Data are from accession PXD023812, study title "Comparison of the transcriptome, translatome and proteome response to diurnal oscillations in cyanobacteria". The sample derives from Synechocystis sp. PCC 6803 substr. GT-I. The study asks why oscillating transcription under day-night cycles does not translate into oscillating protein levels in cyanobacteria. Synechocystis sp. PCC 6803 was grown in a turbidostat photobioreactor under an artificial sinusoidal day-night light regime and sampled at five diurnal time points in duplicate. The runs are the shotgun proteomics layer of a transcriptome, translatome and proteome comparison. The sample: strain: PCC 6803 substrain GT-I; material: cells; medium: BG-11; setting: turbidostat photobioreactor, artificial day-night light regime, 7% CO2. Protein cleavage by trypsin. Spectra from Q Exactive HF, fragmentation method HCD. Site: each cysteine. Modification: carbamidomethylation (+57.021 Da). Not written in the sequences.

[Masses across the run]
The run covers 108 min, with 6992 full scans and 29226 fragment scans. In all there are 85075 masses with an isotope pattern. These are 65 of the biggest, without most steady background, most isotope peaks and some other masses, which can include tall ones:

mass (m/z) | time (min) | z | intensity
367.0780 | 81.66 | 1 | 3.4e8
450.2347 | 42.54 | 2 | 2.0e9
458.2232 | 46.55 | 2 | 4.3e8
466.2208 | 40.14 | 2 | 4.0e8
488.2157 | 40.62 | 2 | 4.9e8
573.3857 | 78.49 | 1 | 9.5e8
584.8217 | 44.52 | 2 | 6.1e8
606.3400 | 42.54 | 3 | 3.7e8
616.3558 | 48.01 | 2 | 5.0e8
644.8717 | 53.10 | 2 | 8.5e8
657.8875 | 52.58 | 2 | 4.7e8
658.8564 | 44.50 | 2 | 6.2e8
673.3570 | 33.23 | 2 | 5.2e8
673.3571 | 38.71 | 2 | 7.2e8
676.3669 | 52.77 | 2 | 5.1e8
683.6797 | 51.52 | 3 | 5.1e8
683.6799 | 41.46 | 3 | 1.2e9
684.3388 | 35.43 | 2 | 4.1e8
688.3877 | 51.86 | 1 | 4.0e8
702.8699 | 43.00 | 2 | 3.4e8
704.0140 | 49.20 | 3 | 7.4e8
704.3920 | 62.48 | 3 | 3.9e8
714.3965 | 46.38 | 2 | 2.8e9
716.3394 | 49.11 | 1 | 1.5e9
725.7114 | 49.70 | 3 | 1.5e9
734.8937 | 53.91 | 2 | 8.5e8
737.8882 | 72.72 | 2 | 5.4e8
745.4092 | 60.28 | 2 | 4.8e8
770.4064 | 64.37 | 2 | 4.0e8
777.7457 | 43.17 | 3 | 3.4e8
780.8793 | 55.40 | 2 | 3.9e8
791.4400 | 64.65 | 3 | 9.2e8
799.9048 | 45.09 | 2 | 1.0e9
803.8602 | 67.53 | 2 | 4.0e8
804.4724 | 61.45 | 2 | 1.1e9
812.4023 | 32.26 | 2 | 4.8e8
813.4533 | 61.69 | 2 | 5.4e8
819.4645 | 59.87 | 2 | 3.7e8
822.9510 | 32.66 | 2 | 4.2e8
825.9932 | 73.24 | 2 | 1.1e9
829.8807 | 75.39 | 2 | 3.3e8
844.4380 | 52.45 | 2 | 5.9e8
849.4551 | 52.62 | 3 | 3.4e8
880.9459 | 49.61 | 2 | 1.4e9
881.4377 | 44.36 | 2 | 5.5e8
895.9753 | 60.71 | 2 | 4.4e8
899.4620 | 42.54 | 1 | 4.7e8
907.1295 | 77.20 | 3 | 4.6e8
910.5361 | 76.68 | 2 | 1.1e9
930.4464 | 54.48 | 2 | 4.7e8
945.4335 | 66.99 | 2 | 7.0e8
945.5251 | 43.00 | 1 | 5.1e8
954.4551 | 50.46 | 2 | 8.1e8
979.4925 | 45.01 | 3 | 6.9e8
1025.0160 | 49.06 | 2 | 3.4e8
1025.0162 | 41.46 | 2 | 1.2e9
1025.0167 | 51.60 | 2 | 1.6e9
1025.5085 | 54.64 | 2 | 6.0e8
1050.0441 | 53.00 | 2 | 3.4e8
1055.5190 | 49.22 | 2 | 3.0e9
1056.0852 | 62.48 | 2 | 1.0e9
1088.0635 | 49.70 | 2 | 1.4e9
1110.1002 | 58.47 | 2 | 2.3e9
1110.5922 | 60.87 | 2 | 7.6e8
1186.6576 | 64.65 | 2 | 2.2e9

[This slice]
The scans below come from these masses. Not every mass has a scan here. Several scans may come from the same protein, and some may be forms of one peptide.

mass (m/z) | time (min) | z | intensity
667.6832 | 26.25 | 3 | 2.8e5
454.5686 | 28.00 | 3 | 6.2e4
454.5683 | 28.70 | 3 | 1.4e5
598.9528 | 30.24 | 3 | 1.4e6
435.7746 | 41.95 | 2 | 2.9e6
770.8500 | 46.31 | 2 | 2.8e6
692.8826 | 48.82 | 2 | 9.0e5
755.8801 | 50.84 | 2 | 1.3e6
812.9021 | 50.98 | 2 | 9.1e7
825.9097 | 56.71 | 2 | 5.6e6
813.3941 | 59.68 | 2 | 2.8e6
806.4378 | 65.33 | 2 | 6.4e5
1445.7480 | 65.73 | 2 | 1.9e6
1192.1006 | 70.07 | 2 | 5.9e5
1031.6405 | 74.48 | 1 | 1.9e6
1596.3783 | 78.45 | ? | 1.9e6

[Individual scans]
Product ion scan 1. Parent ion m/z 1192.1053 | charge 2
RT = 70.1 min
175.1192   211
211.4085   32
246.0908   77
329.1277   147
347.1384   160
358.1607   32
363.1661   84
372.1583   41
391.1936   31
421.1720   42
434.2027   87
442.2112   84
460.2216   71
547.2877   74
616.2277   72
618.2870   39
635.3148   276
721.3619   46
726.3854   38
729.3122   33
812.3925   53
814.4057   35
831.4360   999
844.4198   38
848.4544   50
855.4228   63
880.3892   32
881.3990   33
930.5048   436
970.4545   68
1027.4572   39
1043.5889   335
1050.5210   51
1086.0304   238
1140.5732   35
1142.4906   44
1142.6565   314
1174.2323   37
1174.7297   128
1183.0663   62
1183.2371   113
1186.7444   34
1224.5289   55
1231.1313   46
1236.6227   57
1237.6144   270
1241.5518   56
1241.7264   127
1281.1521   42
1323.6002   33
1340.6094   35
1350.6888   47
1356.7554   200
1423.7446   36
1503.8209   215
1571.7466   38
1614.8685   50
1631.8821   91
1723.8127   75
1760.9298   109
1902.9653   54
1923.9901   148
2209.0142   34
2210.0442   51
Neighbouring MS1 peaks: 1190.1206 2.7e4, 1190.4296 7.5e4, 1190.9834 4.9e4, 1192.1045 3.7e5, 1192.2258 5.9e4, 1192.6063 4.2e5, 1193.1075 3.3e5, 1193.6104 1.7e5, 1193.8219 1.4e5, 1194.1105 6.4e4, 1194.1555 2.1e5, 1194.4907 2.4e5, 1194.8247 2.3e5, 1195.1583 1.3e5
Putative peptide: MNTIYEQFDVVIVPVPFTDR (prob. 0.99)
Source protein: Sll1130 protein (sll1130, P73488)
Matched peaks: y1 at 175.12; y3 at 391.19; y5 at 635.31; y7 at 831.44; y8 at 930.50; y9 at 1043.59; y10 at 1142.66; y11 at 1241.73; y12 at 1356.76; y13 at 1503.82; y14 at 1631.88; y15 at 1760.93; y16 at 1923.99; b2 at 246.09; b3 at 347.14; b4 at 460.22; b7 at 880.39; b8 at 1027.46; b9 at 1142.49; b10 at 1241.55; b11 at 1340.61; y5-NH3 at 618.29; y7-NH3 at 814.41; b3-H2O at 329.13; b4-H2O at 442.21; b10-NH3 at 1224.53; b11-NH3 at 1323.60; YEQ internal at 421.17; b7 isotope at 881.40

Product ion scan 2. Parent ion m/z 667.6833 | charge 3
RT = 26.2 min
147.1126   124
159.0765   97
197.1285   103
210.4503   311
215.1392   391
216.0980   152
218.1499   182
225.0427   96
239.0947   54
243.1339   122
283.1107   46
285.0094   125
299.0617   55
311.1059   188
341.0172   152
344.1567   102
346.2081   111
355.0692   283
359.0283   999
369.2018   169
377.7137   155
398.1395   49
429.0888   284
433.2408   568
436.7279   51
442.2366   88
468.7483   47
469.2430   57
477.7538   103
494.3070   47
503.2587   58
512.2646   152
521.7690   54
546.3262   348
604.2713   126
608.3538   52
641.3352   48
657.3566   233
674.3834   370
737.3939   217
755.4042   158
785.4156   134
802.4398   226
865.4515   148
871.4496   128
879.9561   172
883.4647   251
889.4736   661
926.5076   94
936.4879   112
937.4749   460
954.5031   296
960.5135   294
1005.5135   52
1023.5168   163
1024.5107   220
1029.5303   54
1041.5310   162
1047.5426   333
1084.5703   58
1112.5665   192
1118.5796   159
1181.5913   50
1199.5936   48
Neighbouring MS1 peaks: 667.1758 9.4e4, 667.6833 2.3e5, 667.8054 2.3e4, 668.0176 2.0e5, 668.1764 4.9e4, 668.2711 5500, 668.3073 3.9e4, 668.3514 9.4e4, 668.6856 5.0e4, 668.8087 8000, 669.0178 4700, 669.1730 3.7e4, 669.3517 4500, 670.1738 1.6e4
Putative peptide: EILRNEQASASQQLSQAK (prob. 0.99)
Source protein: Sll0141 protein (sll0141, P74462)
Matched peaks: y1 at 147.11; y2 at 218.15; y3 at 346.21; y4 at 433.24; y5 at 546.33; y6 at 674.38; y7 at 802.44; y8 at 889.47; y9 at 960.51; y10 at 1047.54; y11 at 1118.58; y16++ at 879.96; b2 at 243.13; b6 at 755.40; b7 at 883.46; b7++ at 442.24; b8 at 954.50; b8++ at 477.75; b9 at 1041.53; b10 at 1112.57; b11 at 1199.59; y6-NH3 at 657.36; y7-NH3 at 785.42; y8-NH3++ at 436.73; y10-H2O at 1029.53; b4-H2O at 494.31; b5-H2O at 608.35; b6-H2O at 737.39; b6-H2O++ at 369.20; b7-H2O at 865.45; b8-NH3 at 937.47; b8-H2O++ at 468.75; b8-NH3++ at 469.24; b9-H2O at 1023.52; b9-NH3 at 1024.51; b9-H2O++ at 512.26; b11-H2O at 1181.59; a2 at 215.14; a8 at 926.51; a10 at 1084.57; AS internal at 159.08; SQ internal at 216.10; SQQ internal at 344.16

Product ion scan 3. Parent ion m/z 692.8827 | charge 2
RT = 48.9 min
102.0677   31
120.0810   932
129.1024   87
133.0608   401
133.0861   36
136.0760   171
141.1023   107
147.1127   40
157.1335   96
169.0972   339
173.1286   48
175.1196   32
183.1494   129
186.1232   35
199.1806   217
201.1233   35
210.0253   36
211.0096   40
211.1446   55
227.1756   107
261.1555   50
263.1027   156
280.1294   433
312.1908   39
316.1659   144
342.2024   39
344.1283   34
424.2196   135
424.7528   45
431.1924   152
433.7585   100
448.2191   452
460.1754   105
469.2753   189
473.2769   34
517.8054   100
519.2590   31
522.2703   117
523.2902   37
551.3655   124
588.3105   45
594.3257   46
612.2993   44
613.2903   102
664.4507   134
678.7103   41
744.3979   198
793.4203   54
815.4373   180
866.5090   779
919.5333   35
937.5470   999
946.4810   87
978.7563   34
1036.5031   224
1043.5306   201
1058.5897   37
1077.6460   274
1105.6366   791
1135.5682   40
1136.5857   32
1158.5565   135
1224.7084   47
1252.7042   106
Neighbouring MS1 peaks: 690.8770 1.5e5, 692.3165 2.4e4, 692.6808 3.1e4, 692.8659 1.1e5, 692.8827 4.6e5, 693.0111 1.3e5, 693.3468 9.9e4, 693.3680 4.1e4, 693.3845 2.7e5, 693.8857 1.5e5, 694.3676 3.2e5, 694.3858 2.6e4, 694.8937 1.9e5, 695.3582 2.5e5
Putative peptide: RPALILSDAPAFN (prob. 0.99)
Source protein: Sll1130 protein (sll1130, P73488)
Matched peaks: y1 at 133.06; y2 at 280.13; y4 at 448.22; y5 at 519.26; b5 at 551.37; b6 at 664.45; b8 at 866.51; b8++ at 433.76; b9 at 937.55; b9++ at 469.28; b10++ at 517.81; b11 at 1105.64; b12 at 1252.70; y2-NH3 at 263.10; y4-NH3 at 431.19; b8-H2O++ at 424.75; b9-H2O at 919.53; a11 at 1077.65; a12 at 1224.71; PA-CO internal at 141.10; PA internal at 169.10; LS-CO internal at 173.13; LI-CO internal at 199.18; LS internal at 201.12; LI internal at 227.18; PAF internal at 316.17; immonium F at 120.08

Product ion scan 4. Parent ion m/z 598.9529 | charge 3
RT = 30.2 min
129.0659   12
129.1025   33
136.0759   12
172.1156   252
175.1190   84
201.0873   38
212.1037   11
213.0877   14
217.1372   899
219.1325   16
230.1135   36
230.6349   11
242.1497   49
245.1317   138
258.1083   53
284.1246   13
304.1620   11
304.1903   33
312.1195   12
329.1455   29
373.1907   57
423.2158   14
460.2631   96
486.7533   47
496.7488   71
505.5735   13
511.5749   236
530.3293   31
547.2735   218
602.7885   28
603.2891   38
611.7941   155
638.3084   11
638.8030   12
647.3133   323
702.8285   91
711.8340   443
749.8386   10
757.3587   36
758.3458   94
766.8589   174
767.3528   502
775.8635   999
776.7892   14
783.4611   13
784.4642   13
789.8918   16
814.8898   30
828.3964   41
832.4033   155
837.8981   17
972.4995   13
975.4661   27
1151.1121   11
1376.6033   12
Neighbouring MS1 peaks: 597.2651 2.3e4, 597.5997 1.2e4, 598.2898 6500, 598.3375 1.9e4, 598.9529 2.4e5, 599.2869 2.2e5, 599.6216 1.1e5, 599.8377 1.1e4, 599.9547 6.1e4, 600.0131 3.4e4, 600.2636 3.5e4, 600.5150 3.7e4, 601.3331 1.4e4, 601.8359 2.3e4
Putative peptide: MIQEAETFAAQDRER (prob. 0.99)
Source protein: Chaperone protein dnaK3 (dnaK3, P73098)
Matched peaks: y1 at 175.12; y2 at 304.16; y3 at 460.26; y3++ at 230.63; y7++ at 423.22; y8++ at 496.75; y9++ at 547.27; y10++ at 611.79; y11++ at 647.31; y12++ at 711.83; y13++ at 775.86; y14++ at 832.40; b2 at 245.13; b3 at 373.19; y6-NH3 at 757.36; y7-NH3 at 828.40; y8-NH3 at 975.47; y10-H2O++ at 602.79; y11-H2O++ at 638.31; y11-NH3++ at 638.80; y12-H2O++ at 702.83; y13-H2O++ at 766.86; y13-NH3++ at 767.35; a2 at 217.14; EA internal at 201.09; QE-CO internal at 230.11; IQ internal at 242.15; QE internal at 258.11; QEA internal at 329.15; y10-H2O++ isotope at 603.29

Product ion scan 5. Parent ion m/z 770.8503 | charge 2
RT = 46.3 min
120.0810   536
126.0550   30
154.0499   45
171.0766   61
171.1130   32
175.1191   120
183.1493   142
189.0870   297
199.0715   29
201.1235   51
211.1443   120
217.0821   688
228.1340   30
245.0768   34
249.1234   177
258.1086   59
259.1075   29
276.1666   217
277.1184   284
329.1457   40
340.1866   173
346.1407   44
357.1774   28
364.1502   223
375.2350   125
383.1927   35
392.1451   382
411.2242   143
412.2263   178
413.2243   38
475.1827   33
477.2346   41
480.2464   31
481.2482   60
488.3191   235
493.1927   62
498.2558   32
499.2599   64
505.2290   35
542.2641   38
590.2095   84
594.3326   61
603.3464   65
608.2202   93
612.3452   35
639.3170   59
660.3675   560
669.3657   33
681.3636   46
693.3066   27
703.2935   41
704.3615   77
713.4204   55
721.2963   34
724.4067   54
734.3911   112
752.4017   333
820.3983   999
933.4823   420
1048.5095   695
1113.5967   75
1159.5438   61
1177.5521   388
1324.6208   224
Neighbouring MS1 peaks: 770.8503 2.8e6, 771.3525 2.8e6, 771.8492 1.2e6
Putative peptide: SEFEDLCGDLVTR (prob. 0.99)
Source protein: Chaperone protein dnaK3 (dnaK3, P73098)
Matched peaks: y1 at 175.12; y2 at 276.17; y3 at 375.24; y4 at 488.32; y5 at 603.35; y6 at 660.37; y7 at 820.40; y8 at 933.48; y9 at 1048.51; y10 at 1177.55; y11 at 1324.62; b2 at 217.08; b3 at 364.15; b4 at 493.19; b5 at 608.22; y10-H2O at 1159.54; b2-H2O at 199.07; b3-H2O at 346.14; b4-H2O at 475.18; b5-H2O at 590.21; b6-H2O at 703.29; a2 at 189.09; VT internal at 201.12; ED internal at 245.08; EF-CO internal at 249.12; EF-H2O internal at 259.11; EF internal at 277.12; FED internal at 392.15; FEDL internal at 505.23; immonium F at 120.08

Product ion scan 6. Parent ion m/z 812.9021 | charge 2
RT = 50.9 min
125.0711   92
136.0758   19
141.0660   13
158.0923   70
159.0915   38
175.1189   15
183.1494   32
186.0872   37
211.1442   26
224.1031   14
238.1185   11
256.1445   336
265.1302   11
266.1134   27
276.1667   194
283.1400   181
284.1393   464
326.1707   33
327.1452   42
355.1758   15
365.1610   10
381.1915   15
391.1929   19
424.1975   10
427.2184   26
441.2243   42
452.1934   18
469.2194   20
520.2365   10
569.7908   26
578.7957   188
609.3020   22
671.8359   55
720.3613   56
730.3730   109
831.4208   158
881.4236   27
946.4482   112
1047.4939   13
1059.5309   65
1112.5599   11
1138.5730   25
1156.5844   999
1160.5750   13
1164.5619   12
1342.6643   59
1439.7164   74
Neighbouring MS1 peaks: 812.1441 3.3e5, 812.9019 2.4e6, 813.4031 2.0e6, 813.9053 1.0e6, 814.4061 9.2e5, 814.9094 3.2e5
Putative peptide: NAPWPLDTPIEDTR (prob. 0.99)
Source protein: Sll1130 protein (sll1130, P73488)
Matched peaks: y1 at 175.12; y2 at 276.17; y3 at 391.19; y4 at 520.24; y6 at 730.37; y7 at 831.42; y8 at 946.45; y9 at 1059.53; y10 at 1156.58; y10++ at 578.80; y11 at 1342.66; y11++ at 671.84; y12 at 1439.72; y12++ at 720.36; b2 at 186.09; b3 at 283.14; b4 at 469.22; y10-H2O at 1138.57; y10-H2O++ at 569.79; b3-H2O at 265.13; b3-NH3 at 266.11; b4-NH3 at 452.19; a2 at 158.09; a4 at 441.22; PL-CO internal at 183.15; PL internal at 211.14; PW-CO internal at 256.14; PW internal at 284.14; PLD internal at 326.17; APW internal at 355.18; PWP internal at 381.19; PLDT internal at 427.22; PWPLD internal at 609.30; immonium W at 159.09

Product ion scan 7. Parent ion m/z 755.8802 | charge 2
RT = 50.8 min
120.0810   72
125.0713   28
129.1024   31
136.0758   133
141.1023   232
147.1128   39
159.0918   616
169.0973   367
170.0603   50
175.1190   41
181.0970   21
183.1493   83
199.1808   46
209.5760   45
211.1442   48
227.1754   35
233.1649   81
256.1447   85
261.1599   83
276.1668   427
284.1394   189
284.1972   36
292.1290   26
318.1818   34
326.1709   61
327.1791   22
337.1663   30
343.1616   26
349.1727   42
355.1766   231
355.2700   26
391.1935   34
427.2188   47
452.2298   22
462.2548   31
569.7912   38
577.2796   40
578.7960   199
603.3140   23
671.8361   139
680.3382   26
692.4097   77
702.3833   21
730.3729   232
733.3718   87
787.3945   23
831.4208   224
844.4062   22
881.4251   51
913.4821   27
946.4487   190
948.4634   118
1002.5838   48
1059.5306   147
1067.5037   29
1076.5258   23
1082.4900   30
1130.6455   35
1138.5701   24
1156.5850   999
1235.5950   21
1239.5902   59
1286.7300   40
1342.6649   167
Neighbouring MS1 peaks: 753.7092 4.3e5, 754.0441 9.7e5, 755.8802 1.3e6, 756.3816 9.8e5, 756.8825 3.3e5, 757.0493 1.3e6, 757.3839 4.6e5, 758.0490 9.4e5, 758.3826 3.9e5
Relative to scan 6, this peptide measures about 114.04 Da lighter. Recurring here: that scan's y6, y7, y8, y9, y10, y10++, y11 and y11++. Moved by the same mass: scan 6's b3 to 169.10 (b2 here), b4 to 355.18 (b3 here).
Putative peptide: APWPLDTPIEDTR (prob. 0.99)
Source protein: Sll1130 protein (sll1130, P73488)
Matched peaks: y1 at 175.12; y2 at 276.17; y3 at 391.19; y6 at 730.37; y7 at 831.42; y8 at 946.45; y9 at 1059.53; y10 at 1156.59; y10++ at 578.80; y11 at 1342.66; y11++ at 671.84; b2 at 169.10; b3 at 355.18; b4 at 452.23; b6 at 680.34; b11 at 1235.60; y10-H2O at 1138.57; y10-H2O++ at 569.79; b3-H2O at 337.17; a2 at 141.10; a3 at 327.18; PL-CO internal at 183.15; PL internal at 211.14; PW-CO internal at 256.14; PW internal at 284.14; PLD internal at 326.17; PLDT internal at 427.22; immonium W at 159.09

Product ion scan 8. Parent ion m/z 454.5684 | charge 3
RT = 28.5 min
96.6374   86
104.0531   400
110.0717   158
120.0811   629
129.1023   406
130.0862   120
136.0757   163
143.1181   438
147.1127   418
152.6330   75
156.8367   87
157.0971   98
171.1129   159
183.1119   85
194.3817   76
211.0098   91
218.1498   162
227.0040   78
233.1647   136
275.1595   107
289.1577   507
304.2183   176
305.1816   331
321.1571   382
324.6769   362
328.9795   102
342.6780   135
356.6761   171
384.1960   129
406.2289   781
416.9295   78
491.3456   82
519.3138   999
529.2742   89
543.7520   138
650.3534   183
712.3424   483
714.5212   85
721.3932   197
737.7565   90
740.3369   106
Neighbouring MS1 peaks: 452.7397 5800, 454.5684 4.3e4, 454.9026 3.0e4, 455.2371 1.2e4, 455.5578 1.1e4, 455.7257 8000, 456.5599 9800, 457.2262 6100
Putative peptide: IGHSVM[+15.9949]AMITSAK (prob. 0.99)
Source protein: Sll1130 protein (sll1130, P73488)
Matched peaks: y1 at 147.11; y2 at 218.15; y3 at 305.18; y4 at 406.23; y5 at 519.31; y6 at 650.35; y7 at 721.39; b2 at 171.11; b6++ at 321.16; b7 at 712.34; b7++ at 356.68; y1-H2O at 129.10; y1-NH3 at 130.09; a2 at 143.12; immonium M at 104.05; immonium H at 110.07

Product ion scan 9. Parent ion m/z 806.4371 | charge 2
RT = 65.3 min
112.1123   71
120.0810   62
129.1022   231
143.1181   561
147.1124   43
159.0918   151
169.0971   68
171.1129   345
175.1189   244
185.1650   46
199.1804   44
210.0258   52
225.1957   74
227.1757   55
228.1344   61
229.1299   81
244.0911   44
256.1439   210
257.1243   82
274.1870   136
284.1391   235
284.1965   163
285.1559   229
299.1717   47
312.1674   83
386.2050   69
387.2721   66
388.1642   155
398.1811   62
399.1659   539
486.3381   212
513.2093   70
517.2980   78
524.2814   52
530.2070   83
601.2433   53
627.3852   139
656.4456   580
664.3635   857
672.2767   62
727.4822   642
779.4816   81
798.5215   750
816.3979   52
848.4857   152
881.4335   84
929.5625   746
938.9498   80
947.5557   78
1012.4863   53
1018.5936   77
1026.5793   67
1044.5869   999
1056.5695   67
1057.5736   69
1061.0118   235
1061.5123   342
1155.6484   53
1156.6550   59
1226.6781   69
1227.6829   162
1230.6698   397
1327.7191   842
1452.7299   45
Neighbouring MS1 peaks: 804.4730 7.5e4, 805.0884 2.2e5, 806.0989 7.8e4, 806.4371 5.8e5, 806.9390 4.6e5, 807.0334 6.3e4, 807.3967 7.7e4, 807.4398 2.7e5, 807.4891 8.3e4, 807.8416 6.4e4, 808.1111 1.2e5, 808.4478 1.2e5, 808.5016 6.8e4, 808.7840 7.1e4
Putative peptide: GINPWDMAAGIVIVR (prob. 0.99)
Source protein: Inositol-1-monophosphatase (suhB, P74158)
Matched peaks: y1 at 175.12; y2 at 274.19; y3 at 387.27; y4 at 486.34; y6 at 656.45; y7 at 727.48; y8 at 798.52; y9 at 929.56; y10 at 1044.59; y11 at 1230.67; y12 at 1327.72; y12++ at 664.36; b2 at 171.11; b3 at 285.16; y10-H2O at 1026.58; a2 at 143.12; IN internal at 228.13; PW-CO internal at 256.14; PW internal at 284.14; NPW internal at 398.18; PWD internal at 399.17; NPWD internal at 513.21; PWDM internal at 530.21; PWDMA internal at 601.24; PWDMAA internal at 672.28; immonium W at 159.09
Looks chimeric with: AGGAMPAVLNAANEQAVALFLQEK, charge 3, m/z 805.09; its peaks: y1 at 147.11; b4 at 257.12; b5 at 388.16; y4 at 517.30; y7 at 848.49; y8 at 947.56; y9 at 1018.59

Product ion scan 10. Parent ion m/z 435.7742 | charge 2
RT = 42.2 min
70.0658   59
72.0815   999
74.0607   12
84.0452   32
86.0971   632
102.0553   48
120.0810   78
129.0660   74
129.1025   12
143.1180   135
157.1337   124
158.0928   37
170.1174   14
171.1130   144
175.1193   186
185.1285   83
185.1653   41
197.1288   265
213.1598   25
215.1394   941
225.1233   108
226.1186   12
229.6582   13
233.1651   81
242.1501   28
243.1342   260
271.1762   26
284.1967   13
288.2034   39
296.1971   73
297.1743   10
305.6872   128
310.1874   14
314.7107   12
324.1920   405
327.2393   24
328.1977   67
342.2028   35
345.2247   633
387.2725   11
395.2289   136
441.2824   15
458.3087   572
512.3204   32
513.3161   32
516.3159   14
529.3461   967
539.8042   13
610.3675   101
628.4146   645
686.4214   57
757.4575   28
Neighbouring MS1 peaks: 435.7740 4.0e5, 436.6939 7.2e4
Putative peptide: EIVALGLR (prob. 0.99)
Source protein: Slr1220 protein (slr1220, P73463)
Matched peaks: y1 at 175.12; y2 at 288.20; y3 at 345.22; y4 at 458.31; y4++ at 229.66; y5 at 529.35; y6 at 628.41; y6++ at 314.71; b2 at 243.13; b3 at 342.20; y1-NH3 at 158.09; y2-NH3 at 271.18; y3-NH3 at 328.20; y4-NH3 at 441.28; y5-NH3 at 512.32; b2-H2O at 225.12; b3-H2O at 324.19; b4-H2O at 395.23; a1 at 102.06; a2 at 215.14; VA-CO internal at 143.12; AL-CO internal at 157.13; VA internal at 171.11; AL internal at 185.13; IV-CO internal at 185.17; IV internal at 213.16; ALG internal at 242.15; IVA internal at 284.20; immonium V at 72.08; immonium E-H2O at 84.05; immonium L/I at 86.10

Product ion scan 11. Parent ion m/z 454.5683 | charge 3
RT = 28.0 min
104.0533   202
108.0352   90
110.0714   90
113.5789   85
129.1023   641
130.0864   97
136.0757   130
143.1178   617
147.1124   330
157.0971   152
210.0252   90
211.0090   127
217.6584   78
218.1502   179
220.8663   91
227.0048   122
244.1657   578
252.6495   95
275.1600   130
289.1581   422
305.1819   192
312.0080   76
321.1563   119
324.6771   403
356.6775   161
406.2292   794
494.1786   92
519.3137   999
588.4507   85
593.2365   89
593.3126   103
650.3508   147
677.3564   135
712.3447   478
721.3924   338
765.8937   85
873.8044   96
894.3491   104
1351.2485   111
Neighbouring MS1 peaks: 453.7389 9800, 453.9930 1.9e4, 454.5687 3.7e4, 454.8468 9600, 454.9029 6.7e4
The same precursor as scan 8 and at about the same time. Recurring here: that scan's b7++, y1, y2, y3, y4, y5, y6 and y7.
Putative peptide: IGHSVM[+15.9949]AMITSAK (prob. 0.99)
Source protein: Sll1130 protein (sll1130, P73488)
Matched peaks: y1 at 147.11; y2 at 218.15; y3 at 305.18; y4 at 406.23; y5 at 519.31; y6 at 650.35; y7 at 721.39; b6++ at 321.16; b7 at 712.34; b7++ at 356.68; y1-H2O at 129.10; y1-NH3 at 130.09; a2 at 143.12; immonium M at 104.05; immonium H at 110.07

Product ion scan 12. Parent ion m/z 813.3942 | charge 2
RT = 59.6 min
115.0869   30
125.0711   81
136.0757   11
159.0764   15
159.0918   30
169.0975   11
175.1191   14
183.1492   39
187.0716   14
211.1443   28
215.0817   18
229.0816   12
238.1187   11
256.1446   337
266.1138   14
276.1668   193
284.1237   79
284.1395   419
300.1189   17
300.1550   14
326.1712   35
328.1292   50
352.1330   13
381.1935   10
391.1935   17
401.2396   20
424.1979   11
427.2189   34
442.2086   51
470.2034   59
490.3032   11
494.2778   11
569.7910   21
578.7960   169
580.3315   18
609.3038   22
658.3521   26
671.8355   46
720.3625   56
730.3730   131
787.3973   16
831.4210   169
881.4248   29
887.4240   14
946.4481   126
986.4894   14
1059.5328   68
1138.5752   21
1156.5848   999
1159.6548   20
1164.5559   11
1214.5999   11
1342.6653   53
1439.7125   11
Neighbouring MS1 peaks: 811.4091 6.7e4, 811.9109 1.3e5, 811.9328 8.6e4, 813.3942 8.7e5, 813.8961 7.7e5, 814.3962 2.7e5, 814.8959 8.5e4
Relative to scan 6, this peptide measures about 0.98 Da heavier. Recurring here: that scan's y8, y9, y10, y10++, y11, y11++, y12 and y12++. Shifted by that mass: scan 6's b2 to 187.07, b3 to 284.12, b4 to 470.20.
Putative peptide: N[+0.9840]APWPLDTPIEDTR (prob. 0.98)
Source protein: Sll1130 protein (sll1130, P73488)
Matched peaks: y1 at 175.12; y2 at 276.17; y3 at 391.19; y6 at 730.37; y7 at 831.42; y8 at 946.45; y9 at 1059.53; y10 at 1156.58; y10++ at 578.80; y11 at 1342.67; y11++ at 671.84; y12 at 1439.71; y12++ at 720.36; b2 at 187.07; b3 at 284.12; b4 at 470.20; y10-H2O at 1138.58; y10-H2O++ at 569.79; b3-H2O at 266.11; a2 at 159.08; a4 at 442.21; AP internal at 169.10; PL-CO internal at 183.15; PL internal at 211.14; PW-CO internal at 256.14; PW internal at 284.14; PLD internal at 326.17; PWP internal at 381.19; PLDT internal at 427.22; PWPL internal at 494.28; PWPLD internal at 609.30; immonium W at 159.09

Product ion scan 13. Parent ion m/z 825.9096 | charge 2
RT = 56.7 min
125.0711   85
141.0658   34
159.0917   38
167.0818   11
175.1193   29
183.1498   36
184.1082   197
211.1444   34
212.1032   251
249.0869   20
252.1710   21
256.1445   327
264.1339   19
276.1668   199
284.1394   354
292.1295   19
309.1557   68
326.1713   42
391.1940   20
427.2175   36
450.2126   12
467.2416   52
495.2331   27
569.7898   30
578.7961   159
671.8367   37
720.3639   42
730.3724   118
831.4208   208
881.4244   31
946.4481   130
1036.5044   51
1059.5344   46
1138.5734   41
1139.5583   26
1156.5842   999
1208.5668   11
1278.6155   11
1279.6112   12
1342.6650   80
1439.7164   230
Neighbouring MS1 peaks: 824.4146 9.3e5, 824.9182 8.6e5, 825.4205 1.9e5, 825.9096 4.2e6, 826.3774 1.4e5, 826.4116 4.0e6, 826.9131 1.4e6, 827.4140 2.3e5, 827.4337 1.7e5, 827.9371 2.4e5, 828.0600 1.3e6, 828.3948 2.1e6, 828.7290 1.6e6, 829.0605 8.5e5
Against scan 6, the neutral mass is about 26.01 Da heavier. The peaks in common include scan 6's y8, y9, y10, y10++, y11, y11++, y12 and y12++. Moved by the same mass: scan 6's b2 to 212.10, b3 to 309.16, b4 to 495.23.
Putative peptide: [+26.0157]-NAPWPLDTPIEDTR (prob. 0.85)
Source protein: Sll1130 protein (sll1130, P73488)
Matched peaks: y1 at 175.12; y2 at 276.17; y3 at 391.19; y6 at 730.37; y7 at 831.42; y8 at 946.45; y9 at 1059.53; y10 at 1156.58; y10++ at 578.80; y11 at 1342.67; y11++ at 671.84; y12 at 1439.72; y12++ at 720.36; b1 at 141.07; b2 at 212.10; b3 at 309.16; b4 at 495.23; y10-H2O at 1138.57; y10-NH3 at 1139.56; y10-H2O++ at 569.79; b3-NH3 at 292.13; a2 at 184.11; a4 at 467.24; PL-CO internal at 183.15; PL internal at 211.14; PW-CO internal at 256.14; PW internal at 284.14; PLD internal at 326.17; PLDT internal at 427.22; immonium W at 159.09

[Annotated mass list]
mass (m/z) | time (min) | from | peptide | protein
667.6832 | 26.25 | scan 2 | EILRNEQASASQQLSQAK | Sll0141 protein (P74462)
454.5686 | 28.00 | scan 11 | IGHSVM[+15.9949]AMITSAK | Sll1130 protein (P73488)
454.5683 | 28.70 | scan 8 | IGHSVM[+15.9949]AMITSAK | Sll1130 protein (P73488)
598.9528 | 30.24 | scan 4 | MIQEAETFAAQDRER | dnaK3
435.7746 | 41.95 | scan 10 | EIVALGLR | Slr1220 protein (P73463)
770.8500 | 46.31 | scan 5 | SEFEDLCGDLVTR | dnaK3
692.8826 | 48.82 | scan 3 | RPALILSDAPAFN | Sll1130 protein (P73488)
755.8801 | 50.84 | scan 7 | APWPLDTPIEDTR | Sll1130 protein (P73488)
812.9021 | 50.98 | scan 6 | NAPWPLDTPIEDTR | Sll1130 protein (P73488)
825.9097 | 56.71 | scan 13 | [+26.0157]-NAPWPLDTPIEDTR | Sll1130 protein (P73488)
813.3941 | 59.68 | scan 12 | N[+0.9840]APWPLDTPIEDTR | Sll1130 protein (P73488)
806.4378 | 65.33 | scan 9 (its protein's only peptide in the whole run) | GINPWDMAAGIVIVR | suhB (rests on one peptide)
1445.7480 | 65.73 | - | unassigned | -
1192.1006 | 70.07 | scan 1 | MNTIYEQFDVVIVPVPFTDR | Sll1130 protein (P73488)
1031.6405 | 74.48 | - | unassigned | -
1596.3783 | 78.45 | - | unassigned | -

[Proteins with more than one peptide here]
- Scans 1, 3, 6, 7, 8, 11, 12 and 13: 5 peptides of Sll1130 protein (sll1130, P73488). These scans cover residues 1-20, 26-38 and 41-67 of its 115 residues.
- Scans 4 and 5: 2 peptides of Chaperone protein dnaK3 (dnaK3, P73098). These scans cover residues 298-310 and 510-524 of its 771 residues.